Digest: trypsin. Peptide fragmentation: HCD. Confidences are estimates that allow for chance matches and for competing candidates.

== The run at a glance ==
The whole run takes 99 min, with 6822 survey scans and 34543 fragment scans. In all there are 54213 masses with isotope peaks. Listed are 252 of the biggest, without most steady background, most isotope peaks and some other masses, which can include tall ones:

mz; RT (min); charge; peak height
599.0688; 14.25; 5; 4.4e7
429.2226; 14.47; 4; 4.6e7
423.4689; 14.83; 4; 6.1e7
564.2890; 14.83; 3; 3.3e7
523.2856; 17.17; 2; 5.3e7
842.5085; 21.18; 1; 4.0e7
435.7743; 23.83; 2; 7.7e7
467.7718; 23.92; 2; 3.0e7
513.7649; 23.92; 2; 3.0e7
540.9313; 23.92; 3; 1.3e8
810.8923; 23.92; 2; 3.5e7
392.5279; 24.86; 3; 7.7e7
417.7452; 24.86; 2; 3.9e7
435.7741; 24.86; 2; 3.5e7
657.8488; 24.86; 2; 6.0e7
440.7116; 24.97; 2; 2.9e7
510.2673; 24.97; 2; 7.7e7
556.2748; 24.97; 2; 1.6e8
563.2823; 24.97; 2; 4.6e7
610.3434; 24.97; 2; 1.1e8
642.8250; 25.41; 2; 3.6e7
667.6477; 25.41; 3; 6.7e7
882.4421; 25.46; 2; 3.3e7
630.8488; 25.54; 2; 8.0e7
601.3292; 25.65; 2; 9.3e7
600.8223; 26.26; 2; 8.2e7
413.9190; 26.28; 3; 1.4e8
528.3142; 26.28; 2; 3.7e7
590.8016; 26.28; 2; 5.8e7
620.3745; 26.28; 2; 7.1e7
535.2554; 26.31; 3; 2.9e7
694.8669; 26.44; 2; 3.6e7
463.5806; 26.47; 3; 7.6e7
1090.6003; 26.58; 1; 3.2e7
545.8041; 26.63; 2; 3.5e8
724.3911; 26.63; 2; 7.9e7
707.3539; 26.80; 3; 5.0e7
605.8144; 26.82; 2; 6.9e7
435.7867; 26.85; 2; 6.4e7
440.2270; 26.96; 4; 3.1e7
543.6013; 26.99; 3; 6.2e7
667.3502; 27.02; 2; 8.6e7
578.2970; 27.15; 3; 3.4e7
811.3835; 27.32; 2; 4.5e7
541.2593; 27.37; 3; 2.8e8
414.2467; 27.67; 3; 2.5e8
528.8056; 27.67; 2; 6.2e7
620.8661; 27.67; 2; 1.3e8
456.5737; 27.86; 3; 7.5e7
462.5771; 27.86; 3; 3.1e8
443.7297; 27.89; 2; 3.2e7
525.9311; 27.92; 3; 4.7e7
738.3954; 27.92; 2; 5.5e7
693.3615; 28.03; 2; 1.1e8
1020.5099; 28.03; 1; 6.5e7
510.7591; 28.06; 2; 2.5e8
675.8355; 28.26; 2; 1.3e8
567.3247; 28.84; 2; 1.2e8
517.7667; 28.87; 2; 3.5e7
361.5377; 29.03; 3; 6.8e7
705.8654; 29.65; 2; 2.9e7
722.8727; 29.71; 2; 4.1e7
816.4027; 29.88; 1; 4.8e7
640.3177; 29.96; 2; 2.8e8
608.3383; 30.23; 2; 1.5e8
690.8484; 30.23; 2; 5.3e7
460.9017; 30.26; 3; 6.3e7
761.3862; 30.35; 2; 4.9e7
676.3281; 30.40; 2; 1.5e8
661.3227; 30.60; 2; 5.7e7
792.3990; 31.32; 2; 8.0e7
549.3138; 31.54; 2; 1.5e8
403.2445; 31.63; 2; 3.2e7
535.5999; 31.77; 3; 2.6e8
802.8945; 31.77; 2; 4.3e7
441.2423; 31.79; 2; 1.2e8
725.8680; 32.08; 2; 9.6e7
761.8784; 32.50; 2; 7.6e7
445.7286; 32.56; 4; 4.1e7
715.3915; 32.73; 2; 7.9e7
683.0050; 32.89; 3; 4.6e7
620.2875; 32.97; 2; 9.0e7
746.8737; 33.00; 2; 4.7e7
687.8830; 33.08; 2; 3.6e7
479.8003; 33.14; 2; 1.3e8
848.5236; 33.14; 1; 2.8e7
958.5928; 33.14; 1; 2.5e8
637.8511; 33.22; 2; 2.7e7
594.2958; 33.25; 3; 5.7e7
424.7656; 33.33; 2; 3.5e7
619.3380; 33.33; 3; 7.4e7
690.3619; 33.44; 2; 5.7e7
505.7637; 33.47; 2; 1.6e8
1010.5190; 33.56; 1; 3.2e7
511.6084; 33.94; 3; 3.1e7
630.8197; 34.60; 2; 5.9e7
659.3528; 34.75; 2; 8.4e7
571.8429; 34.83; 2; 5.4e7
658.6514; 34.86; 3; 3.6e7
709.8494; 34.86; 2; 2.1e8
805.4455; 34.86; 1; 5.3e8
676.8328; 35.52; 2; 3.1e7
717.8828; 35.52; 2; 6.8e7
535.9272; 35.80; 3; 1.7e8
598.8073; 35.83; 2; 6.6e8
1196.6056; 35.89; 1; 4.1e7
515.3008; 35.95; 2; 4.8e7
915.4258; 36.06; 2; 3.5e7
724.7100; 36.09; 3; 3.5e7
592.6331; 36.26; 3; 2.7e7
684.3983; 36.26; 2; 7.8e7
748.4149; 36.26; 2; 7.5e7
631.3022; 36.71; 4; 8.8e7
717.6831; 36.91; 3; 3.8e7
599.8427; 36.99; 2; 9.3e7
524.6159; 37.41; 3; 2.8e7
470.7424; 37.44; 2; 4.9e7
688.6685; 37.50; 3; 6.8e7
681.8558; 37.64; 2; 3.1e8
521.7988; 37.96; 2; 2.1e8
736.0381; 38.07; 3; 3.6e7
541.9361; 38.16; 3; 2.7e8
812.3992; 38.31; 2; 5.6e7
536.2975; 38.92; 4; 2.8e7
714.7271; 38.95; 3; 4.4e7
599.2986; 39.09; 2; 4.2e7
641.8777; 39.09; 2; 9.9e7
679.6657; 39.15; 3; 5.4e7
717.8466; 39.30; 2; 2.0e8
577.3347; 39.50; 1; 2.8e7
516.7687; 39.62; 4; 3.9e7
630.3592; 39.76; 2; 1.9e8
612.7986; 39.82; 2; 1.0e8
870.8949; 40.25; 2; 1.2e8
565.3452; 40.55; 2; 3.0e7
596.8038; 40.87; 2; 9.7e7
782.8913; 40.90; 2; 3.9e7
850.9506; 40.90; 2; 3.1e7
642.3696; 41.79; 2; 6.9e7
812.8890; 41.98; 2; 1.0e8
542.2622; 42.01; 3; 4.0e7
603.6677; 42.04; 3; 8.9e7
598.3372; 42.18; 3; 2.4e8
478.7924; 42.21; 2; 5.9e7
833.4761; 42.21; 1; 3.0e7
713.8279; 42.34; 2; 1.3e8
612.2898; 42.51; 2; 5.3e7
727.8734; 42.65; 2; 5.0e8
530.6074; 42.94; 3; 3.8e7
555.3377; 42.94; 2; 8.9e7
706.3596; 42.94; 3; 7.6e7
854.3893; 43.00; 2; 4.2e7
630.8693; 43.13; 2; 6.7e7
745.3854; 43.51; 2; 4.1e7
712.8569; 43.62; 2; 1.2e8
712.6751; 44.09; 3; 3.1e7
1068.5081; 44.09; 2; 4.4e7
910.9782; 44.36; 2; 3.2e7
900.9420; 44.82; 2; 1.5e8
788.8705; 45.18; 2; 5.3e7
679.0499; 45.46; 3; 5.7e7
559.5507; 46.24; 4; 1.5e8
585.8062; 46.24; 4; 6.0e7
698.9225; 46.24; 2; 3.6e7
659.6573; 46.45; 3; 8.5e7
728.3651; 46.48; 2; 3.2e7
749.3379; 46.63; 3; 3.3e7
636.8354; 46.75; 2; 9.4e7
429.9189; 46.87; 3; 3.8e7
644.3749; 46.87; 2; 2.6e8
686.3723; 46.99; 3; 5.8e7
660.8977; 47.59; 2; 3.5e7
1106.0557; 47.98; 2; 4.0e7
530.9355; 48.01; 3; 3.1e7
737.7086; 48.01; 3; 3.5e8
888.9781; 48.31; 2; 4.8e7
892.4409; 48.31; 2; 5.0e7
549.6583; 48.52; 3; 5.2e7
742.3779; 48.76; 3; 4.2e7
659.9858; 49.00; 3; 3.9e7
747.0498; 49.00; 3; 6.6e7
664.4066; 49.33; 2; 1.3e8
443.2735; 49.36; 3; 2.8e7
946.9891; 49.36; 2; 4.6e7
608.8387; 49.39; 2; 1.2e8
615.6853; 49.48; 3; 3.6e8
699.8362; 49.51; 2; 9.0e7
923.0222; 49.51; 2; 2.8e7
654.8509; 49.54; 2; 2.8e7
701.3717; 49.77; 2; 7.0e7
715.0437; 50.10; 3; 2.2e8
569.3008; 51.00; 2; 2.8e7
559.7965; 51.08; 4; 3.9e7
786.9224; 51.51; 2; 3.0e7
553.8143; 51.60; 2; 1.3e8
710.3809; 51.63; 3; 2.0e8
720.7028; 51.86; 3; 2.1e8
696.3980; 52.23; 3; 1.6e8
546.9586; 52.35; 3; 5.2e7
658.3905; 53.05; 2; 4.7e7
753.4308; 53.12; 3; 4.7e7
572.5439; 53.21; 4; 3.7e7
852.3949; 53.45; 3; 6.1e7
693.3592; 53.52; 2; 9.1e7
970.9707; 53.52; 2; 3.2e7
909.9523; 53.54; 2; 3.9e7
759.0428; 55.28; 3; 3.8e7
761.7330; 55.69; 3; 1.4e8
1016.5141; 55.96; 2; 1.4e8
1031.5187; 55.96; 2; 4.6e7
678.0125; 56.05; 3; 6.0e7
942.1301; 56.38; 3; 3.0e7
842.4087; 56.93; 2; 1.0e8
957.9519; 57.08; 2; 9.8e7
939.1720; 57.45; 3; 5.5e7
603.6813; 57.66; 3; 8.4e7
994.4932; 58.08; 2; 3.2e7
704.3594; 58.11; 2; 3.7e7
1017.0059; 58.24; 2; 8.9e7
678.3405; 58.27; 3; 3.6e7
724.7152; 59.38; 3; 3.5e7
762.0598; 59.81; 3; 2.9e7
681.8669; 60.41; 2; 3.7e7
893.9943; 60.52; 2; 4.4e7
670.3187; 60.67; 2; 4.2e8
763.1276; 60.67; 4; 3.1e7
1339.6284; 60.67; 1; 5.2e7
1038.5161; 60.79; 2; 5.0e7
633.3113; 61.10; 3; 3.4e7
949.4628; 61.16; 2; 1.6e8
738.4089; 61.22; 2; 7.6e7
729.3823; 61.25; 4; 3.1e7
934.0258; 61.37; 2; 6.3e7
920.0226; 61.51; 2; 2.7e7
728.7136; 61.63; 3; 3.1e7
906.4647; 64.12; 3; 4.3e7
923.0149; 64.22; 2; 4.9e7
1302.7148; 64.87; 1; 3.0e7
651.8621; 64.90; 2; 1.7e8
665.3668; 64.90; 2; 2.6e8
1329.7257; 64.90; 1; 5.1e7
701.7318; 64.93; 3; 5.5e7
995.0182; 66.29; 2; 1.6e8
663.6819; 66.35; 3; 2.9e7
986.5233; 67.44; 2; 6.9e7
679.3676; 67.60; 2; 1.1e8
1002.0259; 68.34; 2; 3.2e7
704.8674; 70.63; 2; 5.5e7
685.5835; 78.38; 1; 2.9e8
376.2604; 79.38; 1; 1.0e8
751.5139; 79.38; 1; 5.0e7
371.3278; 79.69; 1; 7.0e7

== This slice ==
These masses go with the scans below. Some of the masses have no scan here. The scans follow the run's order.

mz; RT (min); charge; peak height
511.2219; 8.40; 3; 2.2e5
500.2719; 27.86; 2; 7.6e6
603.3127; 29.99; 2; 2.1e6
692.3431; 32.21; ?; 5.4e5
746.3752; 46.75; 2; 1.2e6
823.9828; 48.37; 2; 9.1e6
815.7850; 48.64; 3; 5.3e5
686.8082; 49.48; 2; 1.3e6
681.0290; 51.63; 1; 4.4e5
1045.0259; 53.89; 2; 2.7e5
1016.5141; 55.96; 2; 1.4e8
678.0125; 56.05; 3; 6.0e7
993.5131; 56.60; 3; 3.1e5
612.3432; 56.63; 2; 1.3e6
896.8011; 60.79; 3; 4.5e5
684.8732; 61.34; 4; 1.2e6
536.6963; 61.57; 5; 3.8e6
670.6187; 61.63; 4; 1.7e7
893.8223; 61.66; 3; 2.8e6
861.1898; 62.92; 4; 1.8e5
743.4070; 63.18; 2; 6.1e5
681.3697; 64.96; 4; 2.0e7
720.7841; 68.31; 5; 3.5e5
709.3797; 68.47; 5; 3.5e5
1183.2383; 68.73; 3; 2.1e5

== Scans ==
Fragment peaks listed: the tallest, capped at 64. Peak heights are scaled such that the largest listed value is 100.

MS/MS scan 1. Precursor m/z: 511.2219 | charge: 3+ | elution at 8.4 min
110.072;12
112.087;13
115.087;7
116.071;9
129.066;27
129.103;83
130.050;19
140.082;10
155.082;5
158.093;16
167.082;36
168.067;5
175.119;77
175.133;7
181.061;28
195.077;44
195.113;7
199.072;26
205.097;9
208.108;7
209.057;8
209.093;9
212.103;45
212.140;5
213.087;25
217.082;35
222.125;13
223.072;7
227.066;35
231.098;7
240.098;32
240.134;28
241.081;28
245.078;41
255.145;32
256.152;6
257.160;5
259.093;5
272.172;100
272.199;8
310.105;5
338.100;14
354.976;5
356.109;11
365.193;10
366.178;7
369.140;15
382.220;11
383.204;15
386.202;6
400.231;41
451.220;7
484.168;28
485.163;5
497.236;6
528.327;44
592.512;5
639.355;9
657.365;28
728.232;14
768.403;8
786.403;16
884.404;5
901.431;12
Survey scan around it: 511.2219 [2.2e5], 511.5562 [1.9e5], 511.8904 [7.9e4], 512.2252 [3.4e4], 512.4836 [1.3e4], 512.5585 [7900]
Peak annotations:
112.087 → imm. R-NH3
158.093 → y1-NH3
175.119 → y1
217.082 → int(ED-CO)
227.066 → int(ED-H2O)
231.098 → int(EE-CO)
240.098 → b2-H2O
241.081 → b2-NH3
245.078 → int(ED)
255.145 → y2-NH3
256.152 → y4-NH3^2
257.160 → int(KQ)
259.093 → int(EE)
272.172 → y2
369.140 → b3-H2O
382.220 → y3-H2O
383.204 → y3-NH3
386.202 → int(EKQ)
400.231 → y3
451.220 → y7^2
484.168 → b4-H2O
528.327 → y4
639.355 → y5-H2O
657.365 → y5
728.232 → b6-H2O
768.403 → y6-H2O
786.403 → y6
884.404 → y7-NH3
901.431 → y7
Possible peptides:
1. QEEDEDEEKQPR: 99%

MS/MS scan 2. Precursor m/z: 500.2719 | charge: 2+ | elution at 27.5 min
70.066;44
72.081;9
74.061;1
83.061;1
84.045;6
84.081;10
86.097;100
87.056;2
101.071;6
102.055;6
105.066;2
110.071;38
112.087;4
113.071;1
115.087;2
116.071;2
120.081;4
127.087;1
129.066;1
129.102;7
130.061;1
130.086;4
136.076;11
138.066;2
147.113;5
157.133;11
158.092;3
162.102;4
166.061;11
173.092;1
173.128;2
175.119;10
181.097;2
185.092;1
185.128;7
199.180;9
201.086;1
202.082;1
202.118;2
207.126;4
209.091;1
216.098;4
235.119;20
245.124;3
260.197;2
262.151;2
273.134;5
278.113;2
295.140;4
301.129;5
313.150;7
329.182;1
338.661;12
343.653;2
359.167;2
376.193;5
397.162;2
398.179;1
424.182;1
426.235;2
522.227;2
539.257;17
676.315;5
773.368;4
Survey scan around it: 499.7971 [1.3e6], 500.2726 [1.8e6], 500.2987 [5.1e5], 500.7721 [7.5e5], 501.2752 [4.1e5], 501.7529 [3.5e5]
Peak annotations:
70.066 → imm. P
86.097 → imm. L/I
87.056 → imm. N
110.071 → imm. H
112.087 → imm. R-NH3
136.076 → imm. Y
158.092 → y1-NH3
175.119 → y1
199.180 → a2
202.082 → int(NS)
207.126 → int(PH-CO)
235.119 → int(PH)
245.124 → y2-NH3
262.151 → y2
273.134 → int(HY-CO)
278.113 → int(YN)
301.129 → int(HY)
338.661 → y5^2
359.167 → y3-NH3
376.193 → y3
398.179 → int(PHY)
522.227 → y4-NH3
539.257 → y4
676.315 → y5
773.368 → y6
Possible peptides:
1. LLPHYNSR: 50%
2. ILPHYNSR: 50%
The I/L forms fit the peaks equally well.

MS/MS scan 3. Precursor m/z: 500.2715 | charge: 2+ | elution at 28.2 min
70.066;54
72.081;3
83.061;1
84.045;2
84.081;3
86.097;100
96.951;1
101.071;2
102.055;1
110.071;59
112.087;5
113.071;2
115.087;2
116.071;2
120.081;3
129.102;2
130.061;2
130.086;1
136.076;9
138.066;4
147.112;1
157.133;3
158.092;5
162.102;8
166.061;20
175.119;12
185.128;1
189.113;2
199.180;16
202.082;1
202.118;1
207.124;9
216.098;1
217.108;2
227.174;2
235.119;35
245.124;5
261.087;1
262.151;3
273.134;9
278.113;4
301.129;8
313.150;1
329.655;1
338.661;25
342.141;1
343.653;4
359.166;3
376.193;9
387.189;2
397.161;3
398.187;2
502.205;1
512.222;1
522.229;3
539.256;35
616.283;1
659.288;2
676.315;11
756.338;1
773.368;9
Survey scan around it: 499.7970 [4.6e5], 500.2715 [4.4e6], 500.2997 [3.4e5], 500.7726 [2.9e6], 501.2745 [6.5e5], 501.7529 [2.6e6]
Peak annotations:
70.066 → imm. P
86.097 → imm. L/I
110.071 → imm. H
112.087 → imm. R-NH3
136.076 → imm. Y
158.092 → y1-NH3
175.119 → y1
199.180 → a2
202.082 → int(NS)
207.124 → int(PH-CO)
227.174 → b2
235.119 → int(PH)
245.124 → y2-NH3
262.151 → y2
273.134 → int(HY-CO)
278.113 → int(YN)
301.129 → int(HY)
329.655 → y5-H2O^2
338.661 → y5^2
359.166 → y3-NH3
376.193 → y3
387.189 → y6^2
502.205 → int(HYNS)
512.222 → int(PHYN)
522.229 → y4-NH3
539.256 → y4
659.288 → y5-NH3
676.315 → y5
756.338 → y6-NH3
773.368 → y6
Possible peptides:
1. LLPHYNSR: 50%
2. ILPHYNSR: 50%
The I/L forms fit the peaks equally well.

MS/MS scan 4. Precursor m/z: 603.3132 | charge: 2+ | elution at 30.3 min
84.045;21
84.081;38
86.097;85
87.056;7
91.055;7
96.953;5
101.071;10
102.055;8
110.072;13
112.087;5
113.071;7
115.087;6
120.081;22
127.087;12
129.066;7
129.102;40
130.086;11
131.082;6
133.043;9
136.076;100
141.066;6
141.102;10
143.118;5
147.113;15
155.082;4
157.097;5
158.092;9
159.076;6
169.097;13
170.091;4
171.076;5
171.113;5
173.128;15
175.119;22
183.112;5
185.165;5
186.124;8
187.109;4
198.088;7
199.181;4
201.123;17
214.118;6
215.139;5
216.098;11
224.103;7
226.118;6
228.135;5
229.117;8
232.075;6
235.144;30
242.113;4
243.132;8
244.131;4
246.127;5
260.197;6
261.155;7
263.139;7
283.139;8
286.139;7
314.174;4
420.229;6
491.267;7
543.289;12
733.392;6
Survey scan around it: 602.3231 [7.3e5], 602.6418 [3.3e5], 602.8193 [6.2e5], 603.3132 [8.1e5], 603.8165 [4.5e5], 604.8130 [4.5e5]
Peak annotations:
84.045 → imm. E-H2O
84.081 → imm. K-NH3
86.097 → imm. L/I
87.056 → imm. N
102.055 → imm. E
129.102 → y1-H2O
130.086 → y1-NH3
131.082 → a2
133.043 → imm. C(cam)
141.066 → b2-H2O
147.113 → y1
159.076 → b2
242.113 → b3-H2O
260.197 → y2
314.174 → int(LEA)
420.229 → y3
491.267 → y4
733.392 → y6
Possible peptides:
1. GTTNVLEAC(cam)LK: 90%

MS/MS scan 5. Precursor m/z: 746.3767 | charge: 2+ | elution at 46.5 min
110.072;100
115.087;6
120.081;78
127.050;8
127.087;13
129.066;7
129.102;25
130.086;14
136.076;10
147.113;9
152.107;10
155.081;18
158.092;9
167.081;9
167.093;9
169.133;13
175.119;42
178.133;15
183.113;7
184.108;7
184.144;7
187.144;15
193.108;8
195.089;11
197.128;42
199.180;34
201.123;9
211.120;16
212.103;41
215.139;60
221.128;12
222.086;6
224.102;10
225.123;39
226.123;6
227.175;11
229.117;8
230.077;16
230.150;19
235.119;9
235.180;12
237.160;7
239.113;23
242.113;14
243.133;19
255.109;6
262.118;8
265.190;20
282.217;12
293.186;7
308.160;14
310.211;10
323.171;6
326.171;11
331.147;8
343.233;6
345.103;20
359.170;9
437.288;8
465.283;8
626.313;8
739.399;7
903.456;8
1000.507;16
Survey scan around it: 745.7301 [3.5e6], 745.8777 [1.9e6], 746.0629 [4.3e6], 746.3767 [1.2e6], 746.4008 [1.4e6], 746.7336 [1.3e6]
Peak annotations: none
Possible peptides: no peptide assigned

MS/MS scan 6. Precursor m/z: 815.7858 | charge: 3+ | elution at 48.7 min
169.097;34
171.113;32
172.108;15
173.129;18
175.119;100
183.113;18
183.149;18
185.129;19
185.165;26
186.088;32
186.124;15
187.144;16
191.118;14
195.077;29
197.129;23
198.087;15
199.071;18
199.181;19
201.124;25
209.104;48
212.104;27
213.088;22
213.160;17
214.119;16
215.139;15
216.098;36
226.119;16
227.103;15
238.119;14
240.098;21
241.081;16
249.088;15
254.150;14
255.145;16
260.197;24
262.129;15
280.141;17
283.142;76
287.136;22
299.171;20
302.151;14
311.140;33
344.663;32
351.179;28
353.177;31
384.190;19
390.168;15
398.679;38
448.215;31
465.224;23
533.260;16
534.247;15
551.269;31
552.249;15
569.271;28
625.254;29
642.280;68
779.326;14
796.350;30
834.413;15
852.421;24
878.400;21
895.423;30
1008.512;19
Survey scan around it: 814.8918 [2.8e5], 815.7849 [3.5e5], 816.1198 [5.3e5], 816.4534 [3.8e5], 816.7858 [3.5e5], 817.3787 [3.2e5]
Peak annotations:
187.144 → y3^2
209.104 → b2
214.119 → int(AAA)
260.197 → y2
262.129 → b3-H2O
280.141 → b3
283.142 → int(ANP)
287.136 → int(ANT)
299.171 → int(NAL)
351.179 → b4
384.190 → int(PANT)
390.168 → b7-NH3^2
398.679 → b7^2
448.215 → b8^2
465.224 → b5
569.271 → int(PANTNA)
625.254 → b6
779.326 → b7-NH3
796.350 → b7
878.400 → b8-NH3
895.423 → b8
1008.512 → b9
Possible peptides:
1. HAAANC(cam)K(carb)VLVVANPANTNALILK: 40%
2. something else: 60%

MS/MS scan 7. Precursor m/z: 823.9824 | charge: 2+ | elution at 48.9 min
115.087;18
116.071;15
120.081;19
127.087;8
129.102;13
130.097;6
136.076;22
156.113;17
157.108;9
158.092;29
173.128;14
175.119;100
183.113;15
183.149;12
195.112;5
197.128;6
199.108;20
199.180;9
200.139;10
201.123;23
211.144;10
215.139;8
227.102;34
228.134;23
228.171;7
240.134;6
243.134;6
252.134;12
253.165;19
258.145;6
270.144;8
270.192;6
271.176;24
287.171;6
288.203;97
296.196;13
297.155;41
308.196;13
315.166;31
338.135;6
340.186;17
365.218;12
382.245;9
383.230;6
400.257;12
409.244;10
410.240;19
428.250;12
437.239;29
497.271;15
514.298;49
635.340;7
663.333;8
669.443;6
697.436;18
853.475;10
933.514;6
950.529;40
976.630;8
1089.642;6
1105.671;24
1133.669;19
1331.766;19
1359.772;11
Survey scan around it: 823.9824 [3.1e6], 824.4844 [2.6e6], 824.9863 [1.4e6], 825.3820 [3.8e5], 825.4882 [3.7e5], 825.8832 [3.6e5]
Peak annotations:
157.108 → y1-H2O
158.092 → y1-NH3
173.128 → int(LS-CO)
175.119 → y1
183.113 → int(LS-H2O)
183.149 → int(PL-CO)
195.112 → int(PP)
199.108 → int(EP-CO)
200.139 → a3
201.123 → int(LS)
211.144 → int(PL)
215.139 → int(LE-CO)
227.102 → int(EP)
228.134 → b3
240.134 → int(GLS-H2O)
243.134 → int(LE)
258.145 → int(GLS)
270.192 → y2-H2O
271.176 → y2-NH3
287.171 → a4
288.203 → y2
297.155 → b4-H2O
308.196 → int(PPL)
315.166 → b4
340.186 → int(PLE)
400.257 → a5
410.240 → b5-H2O
428.250 → b5
437.239 → int(PPLE)
497.271 → y4-NH3
514.298 → y4
663.333 → int(PPLEPE)
669.443 → a7
697.436 → b7
853.475 → y7
950.529 → y8
1105.671 → a11
1133.669 → b11
1331.766 → a13
1359.772 → b13
Possible peptides:
1. GGLSLIRPPLEPEIR: 99%

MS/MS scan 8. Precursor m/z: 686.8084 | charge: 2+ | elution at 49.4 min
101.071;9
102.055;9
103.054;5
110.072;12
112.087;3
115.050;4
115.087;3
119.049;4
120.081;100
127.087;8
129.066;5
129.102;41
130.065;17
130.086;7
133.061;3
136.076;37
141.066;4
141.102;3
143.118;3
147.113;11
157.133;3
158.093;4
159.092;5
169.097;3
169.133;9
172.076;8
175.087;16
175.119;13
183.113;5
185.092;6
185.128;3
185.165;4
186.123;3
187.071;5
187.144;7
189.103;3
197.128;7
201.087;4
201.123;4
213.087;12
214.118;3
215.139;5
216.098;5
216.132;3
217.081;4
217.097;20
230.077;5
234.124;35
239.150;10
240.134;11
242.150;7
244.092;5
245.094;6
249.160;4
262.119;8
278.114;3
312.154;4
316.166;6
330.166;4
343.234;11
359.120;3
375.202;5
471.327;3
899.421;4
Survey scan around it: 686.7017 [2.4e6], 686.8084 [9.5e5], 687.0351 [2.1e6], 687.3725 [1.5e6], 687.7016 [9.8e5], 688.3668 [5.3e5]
Peak annotations:
112.087 → imm. R-NH3
120.081 → imm. F
136.076 → imm. Y
158.093 → y1-NH3
159.092 → imm. W
175.119 → y1
234.124 → a2
245.094 → b2-NH3
262.119 → b2
899.421 → y6
Possible peptides:
1. FNPDFYNWNR: 90%

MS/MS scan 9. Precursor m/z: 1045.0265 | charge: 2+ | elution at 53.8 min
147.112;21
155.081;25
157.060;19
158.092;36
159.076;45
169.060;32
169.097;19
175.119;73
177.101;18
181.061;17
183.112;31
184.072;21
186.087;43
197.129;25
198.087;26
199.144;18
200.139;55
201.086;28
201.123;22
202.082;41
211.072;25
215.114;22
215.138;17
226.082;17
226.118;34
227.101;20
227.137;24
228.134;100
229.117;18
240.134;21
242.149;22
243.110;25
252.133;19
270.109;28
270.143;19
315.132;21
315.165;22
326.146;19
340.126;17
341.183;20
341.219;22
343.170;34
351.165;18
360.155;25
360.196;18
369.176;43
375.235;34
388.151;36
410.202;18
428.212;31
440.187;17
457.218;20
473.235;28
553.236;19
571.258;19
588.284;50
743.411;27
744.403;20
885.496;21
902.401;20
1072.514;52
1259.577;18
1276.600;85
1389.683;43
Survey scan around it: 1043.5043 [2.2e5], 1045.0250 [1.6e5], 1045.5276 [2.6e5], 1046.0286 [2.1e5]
Peak annotations: none
Possible peptides: none found

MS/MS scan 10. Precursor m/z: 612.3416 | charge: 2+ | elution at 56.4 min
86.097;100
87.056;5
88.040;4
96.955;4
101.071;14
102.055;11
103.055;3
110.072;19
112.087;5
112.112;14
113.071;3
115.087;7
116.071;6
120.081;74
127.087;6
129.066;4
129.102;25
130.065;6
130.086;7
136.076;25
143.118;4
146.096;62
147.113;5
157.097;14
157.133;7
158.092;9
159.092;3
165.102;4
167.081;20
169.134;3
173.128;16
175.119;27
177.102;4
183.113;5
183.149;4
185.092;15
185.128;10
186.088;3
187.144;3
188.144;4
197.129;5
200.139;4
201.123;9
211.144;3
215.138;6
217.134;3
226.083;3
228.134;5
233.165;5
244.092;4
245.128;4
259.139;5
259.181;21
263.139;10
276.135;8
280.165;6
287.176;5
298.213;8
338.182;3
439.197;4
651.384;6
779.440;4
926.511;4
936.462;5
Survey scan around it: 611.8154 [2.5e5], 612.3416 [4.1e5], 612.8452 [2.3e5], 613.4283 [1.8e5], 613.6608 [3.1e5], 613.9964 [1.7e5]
Peak annotations:
86.097 → imm. L/I
101.071 → imm. Q
112.087 → imm. R-NH3
120.081 → imm. F
136.076 → imm. Y
157.097 → a2
158.092 → y1-NH3
167.081 → b2-H2O
173.128 → int(SL-CO)
175.119 → y1
183.113 → int(SL-H2O)
185.092 → b2
187.144 → int(IT-CO)
197.129 → int(IT-H2O)
201.123 → int(SL)
215.138 → int(IT)
259.139 → y2-NH3
263.139 → int(YV)
276.135 → int(FQ)
280.165 → b3-H2O
439.197 → int(FQY)
651.384 → y5
779.440 → y6
926.511 → y7
Possible peptides:
1. PSLFQYVITR: 99%

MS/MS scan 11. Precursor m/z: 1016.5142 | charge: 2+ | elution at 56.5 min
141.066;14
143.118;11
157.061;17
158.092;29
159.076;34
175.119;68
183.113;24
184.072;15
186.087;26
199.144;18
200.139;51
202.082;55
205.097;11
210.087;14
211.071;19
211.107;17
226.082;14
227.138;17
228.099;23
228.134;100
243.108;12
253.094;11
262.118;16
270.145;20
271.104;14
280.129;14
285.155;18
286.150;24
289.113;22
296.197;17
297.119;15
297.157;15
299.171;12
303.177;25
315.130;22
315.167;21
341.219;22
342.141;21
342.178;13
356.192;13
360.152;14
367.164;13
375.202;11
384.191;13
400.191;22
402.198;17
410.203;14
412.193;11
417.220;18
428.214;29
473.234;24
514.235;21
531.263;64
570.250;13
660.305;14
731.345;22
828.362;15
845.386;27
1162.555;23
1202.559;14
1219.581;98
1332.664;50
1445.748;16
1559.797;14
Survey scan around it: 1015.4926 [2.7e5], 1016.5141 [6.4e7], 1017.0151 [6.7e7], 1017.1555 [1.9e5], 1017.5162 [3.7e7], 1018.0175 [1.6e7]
Peak annotations:
141.066 → b2-H2O
158.092 → y1-NH3
159.076 → b2
175.119 → y1
184.072 → int(SN-H2O)
186.087 → int(NA)
200.139 → int(NL-CO)
202.082 → int(SN)
205.097 → int(GF)
228.099 → b3-H2O
228.134 → int(NL)
243.108 → int(NQ)
262.118 → int(GFG)
271.104 → int(SSN-H2O)
285.155 → int(GIN)
286.150 → y2-NH3
289.113 → int(SSN)
297.119 → int(NAE-H2O)
297.157 → int(SNL-H2O)
299.171 → int(INA)
303.177 → y2
315.130 → int(NAE)
315.167 → int(SNL)
341.219 → int(LNL)
342.141 → b4-H2O
342.178 → int(NLN)
356.192 → int(GINA)
360.152 → b4
375.202 → int(LGFG)
400.191 → y3-NH3
402.198 → int(SSNL)
417.220 → y3
428.214 → int(INAE)
473.234 → b5
514.235 → y4-NH3
531.263 → y4
570.250 → b6-NH3
660.305 → y5
731.345 → y6
828.362 → y7-NH3
845.386 → y7
1162.555 → y10
1202.559 → y11-NH3
1219.581 → y11
1332.664 → y12
1445.748 → y13
1559.797 → y14
Possible peptides:
1. ASSNLNLLGFGINAENNQR: 99%

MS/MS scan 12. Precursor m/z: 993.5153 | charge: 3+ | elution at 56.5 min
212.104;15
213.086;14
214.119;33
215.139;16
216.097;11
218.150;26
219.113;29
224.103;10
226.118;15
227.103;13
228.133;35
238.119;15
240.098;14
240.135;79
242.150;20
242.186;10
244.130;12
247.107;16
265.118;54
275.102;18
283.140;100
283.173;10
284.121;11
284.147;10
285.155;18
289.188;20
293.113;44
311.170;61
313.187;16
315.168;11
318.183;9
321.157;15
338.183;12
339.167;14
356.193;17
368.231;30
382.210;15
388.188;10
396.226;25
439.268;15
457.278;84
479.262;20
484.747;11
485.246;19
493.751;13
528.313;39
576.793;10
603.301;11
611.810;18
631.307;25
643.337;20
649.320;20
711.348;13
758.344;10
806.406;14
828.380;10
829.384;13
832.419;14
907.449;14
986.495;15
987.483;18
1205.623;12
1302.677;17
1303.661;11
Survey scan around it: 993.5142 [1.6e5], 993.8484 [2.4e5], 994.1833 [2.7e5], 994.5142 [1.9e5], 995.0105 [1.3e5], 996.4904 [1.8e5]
Peak annotations:
214.119 → int(AAA)
218.150 → y2
240.135 → int(AAP)
242.150 → int(AVA)
265.118 → a2
275.102 → b2-H2O
283.140 → int(PAN)
285.155 → int(AAAA)
289.188 → y3
293.113 → b2
311.170 → int(AAAP)
313.187 → int(AVAA)
318.183 → int(FAV)
338.183 → int(PSK(carb)-H2O)
356.193 → int(PSK(carb))
388.188 → b3-H2O
396.226 → int(PANI)
457.278 → y5
493.751 → b8-H2O^2
528.313 → y6
611.810 → b10^2
631.307 → b5-H2O
643.337 → y7
649.320 → b5
806.406 → y8
907.449 → y9
986.495 → b8-H2O
987.483 → b8-NH3
1205.623 → y12
1302.677 → y13
1303.661 → b11-H2O
Possible peptides:
1. EYLKDPSK(carb)FAVAAAAAPANITYDAPAAAK: 40%
2. something else: 60%

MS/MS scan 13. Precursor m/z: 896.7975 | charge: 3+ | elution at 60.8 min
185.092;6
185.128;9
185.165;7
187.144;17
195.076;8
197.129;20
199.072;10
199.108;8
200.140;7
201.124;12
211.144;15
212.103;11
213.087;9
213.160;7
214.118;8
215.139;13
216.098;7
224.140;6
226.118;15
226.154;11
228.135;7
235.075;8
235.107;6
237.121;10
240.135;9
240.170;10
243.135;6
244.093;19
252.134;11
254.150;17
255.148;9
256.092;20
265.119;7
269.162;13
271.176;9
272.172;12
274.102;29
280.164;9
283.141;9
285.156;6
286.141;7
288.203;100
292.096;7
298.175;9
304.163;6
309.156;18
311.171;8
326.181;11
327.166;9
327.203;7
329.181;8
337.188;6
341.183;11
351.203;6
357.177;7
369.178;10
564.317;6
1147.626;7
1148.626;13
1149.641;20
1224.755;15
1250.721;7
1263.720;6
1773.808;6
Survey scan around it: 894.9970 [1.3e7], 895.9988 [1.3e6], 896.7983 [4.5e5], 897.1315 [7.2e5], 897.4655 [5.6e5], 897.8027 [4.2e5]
Peak annotations:
226.118 → int(PAG)
256.092 → b3-H2O
271.176 → y2-NH3
274.102 → b3
288.203 → y2
327.166 → int(PAGT)
327.203 → int(LVN)
369.178 → b4-H2O
1149.641 → b12-NH3
Possible peptides:
1. GDTIKLPAGTIVYLVNRDDN(deam)EDLR: 25%
2. GDTIKLPAGTIVYLVN(deam)RDDNEDLR: 20%
3. something else: 55%
The peaks do not settle the modification site.

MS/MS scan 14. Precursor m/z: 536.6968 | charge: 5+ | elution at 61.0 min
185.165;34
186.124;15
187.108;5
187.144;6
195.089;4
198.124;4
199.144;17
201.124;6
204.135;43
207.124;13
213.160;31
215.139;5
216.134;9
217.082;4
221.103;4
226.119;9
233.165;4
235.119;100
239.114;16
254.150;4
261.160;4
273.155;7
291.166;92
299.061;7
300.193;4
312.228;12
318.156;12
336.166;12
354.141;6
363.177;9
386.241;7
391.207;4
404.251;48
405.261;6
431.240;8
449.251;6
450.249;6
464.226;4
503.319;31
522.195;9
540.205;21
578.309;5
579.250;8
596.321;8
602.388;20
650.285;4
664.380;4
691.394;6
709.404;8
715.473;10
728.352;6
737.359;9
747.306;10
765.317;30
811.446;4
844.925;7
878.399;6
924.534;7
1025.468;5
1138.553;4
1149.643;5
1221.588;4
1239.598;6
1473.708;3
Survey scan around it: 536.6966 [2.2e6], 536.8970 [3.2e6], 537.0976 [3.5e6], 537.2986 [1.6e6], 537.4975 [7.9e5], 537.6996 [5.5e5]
Peak annotations:
186.124 → y2-H2O
187.108 → y2-NH3
198.124 → b2-H2O
204.135 → y2
216.134 → b2
273.155 → y3-H2O
291.166 → y3
300.193 → int(VLS)
312.228 → int(LVV)
318.156 → int(PHT-H2O)
336.166 → int(PHT)
354.141 → int(HTD)
363.177 → int(PQH)
386.241 → y4-H2O
404.251 → y4
449.251 → int(PHTI)
450.249 → b4
464.226 → int(PQHT)
503.319 → y5
579.250 → int(PQHTD)
596.321 → int(PHTIF)
602.388 → y6
664.380 → b6
709.404 → int(PHTIFL)
715.473 → y7
811.446 → b7
844.925 → b15^2
924.534 → b8
1149.643 → b10
Possible peptides:
1. SKPHTIFLPQHTDADYILVVLSGK: 99%

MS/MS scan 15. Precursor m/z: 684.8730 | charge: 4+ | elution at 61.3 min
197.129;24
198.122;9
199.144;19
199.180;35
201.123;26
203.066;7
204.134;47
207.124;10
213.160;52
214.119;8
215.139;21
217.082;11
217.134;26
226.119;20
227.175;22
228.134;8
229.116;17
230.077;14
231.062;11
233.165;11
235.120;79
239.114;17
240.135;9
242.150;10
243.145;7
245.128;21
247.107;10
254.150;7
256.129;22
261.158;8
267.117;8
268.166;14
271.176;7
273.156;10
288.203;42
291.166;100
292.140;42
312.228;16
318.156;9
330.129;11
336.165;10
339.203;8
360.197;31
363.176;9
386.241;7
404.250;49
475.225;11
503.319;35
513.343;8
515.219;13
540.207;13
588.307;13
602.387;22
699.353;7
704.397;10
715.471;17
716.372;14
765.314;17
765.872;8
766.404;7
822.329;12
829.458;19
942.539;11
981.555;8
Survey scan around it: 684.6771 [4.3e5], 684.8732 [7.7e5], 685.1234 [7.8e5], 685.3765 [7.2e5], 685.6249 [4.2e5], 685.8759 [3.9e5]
Peak annotations:
204.134 → y2
256.129 → b2-NH3
273.156 → b2
291.166 → y3
312.228 → int(LVV)
318.156 → int(PHT-H2O)
336.165 → int(PHT)
339.203 → int(LPQ)
363.176 → int(PQH)
386.241 → y4-H2O
404.250 → y4
503.319 → y5
602.387 → y6
715.471 → y7
981.555 → b8
Possible peptides:
1. SK(cam)PHTIFLPQHTDADYILVVLSGK: 20%
2. SKPH(cam)TIFLPQHTDADYILVVLSGK: 10%
3. (cam)-SKPHTIFLPQHTDADYILVVLSGK: 5%
4. something else: 65%
The peaks do not settle the modification site.

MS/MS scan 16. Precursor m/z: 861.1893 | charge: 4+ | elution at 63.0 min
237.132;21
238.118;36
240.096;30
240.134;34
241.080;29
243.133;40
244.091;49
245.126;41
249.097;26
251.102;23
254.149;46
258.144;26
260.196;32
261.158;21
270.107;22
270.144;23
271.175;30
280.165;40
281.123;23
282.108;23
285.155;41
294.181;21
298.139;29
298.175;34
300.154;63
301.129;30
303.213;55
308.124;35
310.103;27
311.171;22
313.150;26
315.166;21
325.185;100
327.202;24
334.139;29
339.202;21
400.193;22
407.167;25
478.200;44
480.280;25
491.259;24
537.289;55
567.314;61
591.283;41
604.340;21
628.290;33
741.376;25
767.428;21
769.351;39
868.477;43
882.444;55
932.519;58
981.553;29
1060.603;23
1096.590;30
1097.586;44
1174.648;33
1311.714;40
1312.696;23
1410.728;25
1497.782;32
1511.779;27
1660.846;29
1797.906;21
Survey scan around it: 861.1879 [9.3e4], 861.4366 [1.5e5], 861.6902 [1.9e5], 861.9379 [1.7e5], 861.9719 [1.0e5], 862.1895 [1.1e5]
Peak annotations: none
Possible peptides: unassigned

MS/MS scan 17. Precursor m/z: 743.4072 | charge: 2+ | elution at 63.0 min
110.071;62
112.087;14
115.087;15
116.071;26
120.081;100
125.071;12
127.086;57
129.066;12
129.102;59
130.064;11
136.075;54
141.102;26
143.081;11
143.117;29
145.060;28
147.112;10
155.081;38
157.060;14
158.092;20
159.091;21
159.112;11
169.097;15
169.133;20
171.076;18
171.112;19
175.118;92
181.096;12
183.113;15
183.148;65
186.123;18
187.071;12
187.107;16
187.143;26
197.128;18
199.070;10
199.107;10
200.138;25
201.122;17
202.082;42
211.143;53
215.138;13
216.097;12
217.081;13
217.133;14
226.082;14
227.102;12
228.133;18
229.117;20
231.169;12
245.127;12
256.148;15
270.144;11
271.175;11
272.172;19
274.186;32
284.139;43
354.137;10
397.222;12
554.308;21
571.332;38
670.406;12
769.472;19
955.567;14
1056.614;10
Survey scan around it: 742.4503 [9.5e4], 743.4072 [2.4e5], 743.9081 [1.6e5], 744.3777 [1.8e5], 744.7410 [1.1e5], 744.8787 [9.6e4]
Peak annotations:
112.087 → imm. R-NH3
145.060 → b2
158.092 → y1-NH3
159.091 → imm. W
175.118 → y1
202.082 → b3
228.133 → int(GGL)
271.175 → y2-NH3
397.222 → int(PWL)
554.308 → y4-NH3
571.332 → y4
670.406 → y5
769.472 → y6
955.567 → y8
1056.614 → y9
Possible peptides:
1. SGGLDTSVVVPWLR: 99%

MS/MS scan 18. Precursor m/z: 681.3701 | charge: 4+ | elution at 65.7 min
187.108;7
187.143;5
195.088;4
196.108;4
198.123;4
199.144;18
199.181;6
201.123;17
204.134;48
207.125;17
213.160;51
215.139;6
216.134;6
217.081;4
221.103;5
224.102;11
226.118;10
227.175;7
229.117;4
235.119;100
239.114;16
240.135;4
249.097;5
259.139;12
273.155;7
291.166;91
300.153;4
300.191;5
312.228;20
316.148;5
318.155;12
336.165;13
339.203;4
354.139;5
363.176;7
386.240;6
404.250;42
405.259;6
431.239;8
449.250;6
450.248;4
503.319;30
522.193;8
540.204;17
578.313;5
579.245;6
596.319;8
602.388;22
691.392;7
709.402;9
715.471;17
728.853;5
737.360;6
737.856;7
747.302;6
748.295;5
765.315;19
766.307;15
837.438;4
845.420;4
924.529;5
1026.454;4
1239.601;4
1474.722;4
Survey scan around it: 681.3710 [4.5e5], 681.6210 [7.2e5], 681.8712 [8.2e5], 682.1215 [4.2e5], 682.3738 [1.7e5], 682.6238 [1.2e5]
Peak annotations: none
Possible peptides: no reliable match

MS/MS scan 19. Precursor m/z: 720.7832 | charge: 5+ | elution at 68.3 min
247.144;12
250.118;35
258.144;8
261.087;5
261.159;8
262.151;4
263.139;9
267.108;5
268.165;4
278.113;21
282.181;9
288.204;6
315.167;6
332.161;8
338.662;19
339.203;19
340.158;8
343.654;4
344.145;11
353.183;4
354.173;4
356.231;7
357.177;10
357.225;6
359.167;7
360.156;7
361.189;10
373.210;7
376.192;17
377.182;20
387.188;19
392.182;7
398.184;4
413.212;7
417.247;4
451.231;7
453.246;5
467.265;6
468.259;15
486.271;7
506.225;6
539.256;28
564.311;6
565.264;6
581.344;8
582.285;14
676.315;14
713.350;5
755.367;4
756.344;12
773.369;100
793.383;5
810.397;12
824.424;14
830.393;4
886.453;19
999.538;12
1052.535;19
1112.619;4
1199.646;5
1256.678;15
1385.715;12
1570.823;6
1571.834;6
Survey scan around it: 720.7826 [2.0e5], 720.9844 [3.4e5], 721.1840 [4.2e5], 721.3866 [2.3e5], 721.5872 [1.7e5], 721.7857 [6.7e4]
Peak annotations:
247.144 → int(FV)
250.118 → int(NY-CO)
258.144 → int(GSL)
261.159 → int(IF)
262.151 → y2
263.139 → int(YV)
278.113 → int(NY)
315.167 → int(K(cam)E)
338.662 → y5^2
339.203 → int(PQL)
344.145 → int(DLD)
357.177 → int(LQD)
359.167 → y3-NH3
361.189 → int(FVN)
376.192 → y3
377.182 → int(VNY)
387.188 → y6^2
392.182 → int(YVE)
398.184 → int(PHY)
451.231 → b4-NH3
453.246 → int(NPQL)
468.259 → b4
506.225 → int(NYVE)
539.256 → y4
564.311 → b5-NH3
581.344 → b5
582.285 → int(PQLQD)
676.315 → y5
756.344 → y6-NH3
773.369 → y6
824.424 → b7
886.453 → y7
999.538 → y8
1052.535 → b9
1112.619 → y9
1199.646 → y10
1256.678 → y11
1385.715 → y12
1570.823 → y13
1571.834 → y13 iso1
Possible peptides:
1. KNPQLQDLDIFVNYVEIK(cam)EGSLLLPHYNSR: 80%
2. something else: 20%

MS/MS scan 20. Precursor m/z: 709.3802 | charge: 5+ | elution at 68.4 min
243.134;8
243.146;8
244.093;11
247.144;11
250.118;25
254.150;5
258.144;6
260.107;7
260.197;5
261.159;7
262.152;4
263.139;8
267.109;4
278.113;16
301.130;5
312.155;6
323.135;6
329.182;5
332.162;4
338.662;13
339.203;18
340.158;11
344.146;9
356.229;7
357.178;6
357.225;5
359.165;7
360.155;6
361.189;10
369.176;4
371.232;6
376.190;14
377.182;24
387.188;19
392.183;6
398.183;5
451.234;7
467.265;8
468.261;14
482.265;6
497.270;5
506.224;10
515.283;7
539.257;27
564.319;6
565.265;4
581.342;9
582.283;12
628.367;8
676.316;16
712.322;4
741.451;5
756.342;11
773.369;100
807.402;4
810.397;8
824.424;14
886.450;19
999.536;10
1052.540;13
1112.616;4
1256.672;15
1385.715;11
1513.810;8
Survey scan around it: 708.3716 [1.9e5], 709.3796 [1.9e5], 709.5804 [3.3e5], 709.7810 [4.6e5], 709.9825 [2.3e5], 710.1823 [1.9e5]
Peak annotations:
243.134 → int(EI)
243.146 → b2
244.093 → int(QD)
247.144 → int(FV)
250.118 → int(NY-CO)
258.144 → int(KE)
261.159 → int(IF)
262.152 → y2
263.139 → int(YV)
278.113 → int(NY)
301.130 → int(HY)
338.662 → y5^2
339.203 → int(PQL)
344.146 → int(DLD)
357.178 → int(LQD)
359.165 → y3-NH3
361.189 → int(FVN)
371.232 → int(EIK)
376.190 → y3
377.182 → int(VNY)
387.188 → y6^2
392.183 → int(YVE)
398.183 → int(PHY)
451.234 → b4-NH3
468.261 → b4
506.224 → int(NYVE)
539.257 → y4
564.319 → b5-NH3
581.342 → b5
582.283 → int(PQLQD)
676.316 → y5
756.342 → y6-NH3
773.369 → y6
807.402 → b7-NH3
824.424 → b7
886.450 → y7
999.536 → y8
1052.540 → b9
1112.616 → y9
1256.672 → y11
1385.715 → y12
1513.810 → y13
Possible peptides:
1. KNPQLQDLDIFVNYVEIKEGSLLLPHYNSR: 99%

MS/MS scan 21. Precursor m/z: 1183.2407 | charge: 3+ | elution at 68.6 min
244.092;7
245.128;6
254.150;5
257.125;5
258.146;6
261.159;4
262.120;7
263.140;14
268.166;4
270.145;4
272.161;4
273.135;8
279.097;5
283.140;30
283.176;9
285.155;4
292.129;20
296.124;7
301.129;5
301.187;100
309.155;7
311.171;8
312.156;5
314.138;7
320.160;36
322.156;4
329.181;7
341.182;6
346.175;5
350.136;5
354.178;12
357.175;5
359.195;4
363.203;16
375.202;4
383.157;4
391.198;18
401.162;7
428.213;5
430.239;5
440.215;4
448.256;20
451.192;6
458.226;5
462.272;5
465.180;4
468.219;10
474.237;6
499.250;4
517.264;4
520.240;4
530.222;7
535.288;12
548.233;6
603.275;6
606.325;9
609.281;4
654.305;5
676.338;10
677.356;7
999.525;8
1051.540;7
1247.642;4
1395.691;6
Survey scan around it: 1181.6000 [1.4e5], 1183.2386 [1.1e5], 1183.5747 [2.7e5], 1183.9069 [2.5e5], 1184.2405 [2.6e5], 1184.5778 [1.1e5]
Peak annotations:
245.128 → b2-H2O
254.150 → int(AVT-H2O)
257.125 → int(NAA)
258.146 → int(EK)
263.140 → b2
272.161 → int(AVT)
273.135 → int(NW-CO)
279.097 → int(YD)
283.140 → int(PNA)
283.176 → y3-H2O
292.129 → int(YGA)
296.124 → int(PSE-H2O)
301.129 → int(NW)
301.187 → y3
314.138 → int(PSE)
320.160 → b3
329.181 → int(GAVT)
341.182 → int(TEK-H2O)
350.136 → int(YDA)
354.178 → int(PNAA)
359.195 → int(TEK)
363.203 → a4
391.198 → b4
430.239 → y9-H2O^2
448.256 → y4
465.180 → int(WYD)
468.219 → int(PNAAN)
517.264 → y11-H2O^2
535.288 → y5
548.233 → int(PSESF)
606.325 → y6
654.305 → int(PNAANW)
677.356 → y7
1051.540 → y11
1395.691 → b13
Possible peptides:
1. VYGAVTEKPSESFPNAANWYDAVSSSLAASFPGK: 90%

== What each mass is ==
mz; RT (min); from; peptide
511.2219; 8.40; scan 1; QEEDEDEEKQPR
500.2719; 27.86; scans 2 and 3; LLPHYNSR (I or L uncertain)
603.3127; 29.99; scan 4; GTTNVLEAC(cam)LK
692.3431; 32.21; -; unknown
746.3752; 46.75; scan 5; unknown
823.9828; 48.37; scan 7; GGLSLIRPPLEPEIR
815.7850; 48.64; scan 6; HAAANC(cam)K(carb)VLVVANPANTNALILK (only a guess)
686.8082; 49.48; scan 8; FNPDFYNWNR
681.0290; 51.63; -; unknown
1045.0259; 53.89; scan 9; unknown
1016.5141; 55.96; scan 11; ASSNLNLLGFGINAENNQR
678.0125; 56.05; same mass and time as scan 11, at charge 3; ASSNLNLLGFGINAENNQR
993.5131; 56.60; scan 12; EYLKDPSK(carb)FAVAAAAAPANITYDAPAAAK (only a guess)
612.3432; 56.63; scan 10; PSLFQYVITR
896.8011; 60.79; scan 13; GDTIKLPAGTIVYLVNRDDN(deam)EDLR (only a guess)
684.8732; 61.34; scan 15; SK(cam)PHTIFLPQHTDADYILVVLSGK (only a guess)
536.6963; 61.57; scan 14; SKPHTIFLPQHTDADYILVVLSGK
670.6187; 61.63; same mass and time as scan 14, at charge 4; SKPHTIFLPQHTDADYILVVLSGK
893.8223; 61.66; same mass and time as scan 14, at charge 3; SKPHTIFLPQHTDADYILVVLSGK
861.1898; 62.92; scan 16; unknown
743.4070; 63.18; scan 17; SGGLDTSVVVPWLR
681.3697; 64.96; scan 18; unknown
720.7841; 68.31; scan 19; KNPQLQDLDIFVNYVEIK(cam)EGSLLLPHYNSR (uncertain)
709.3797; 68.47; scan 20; KNPQLQDLDIFVNYVEIKEGSLLLPHYNSR
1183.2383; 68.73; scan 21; VYGAVTEKPSESFPNAANWYDAVSSSLAASFPGK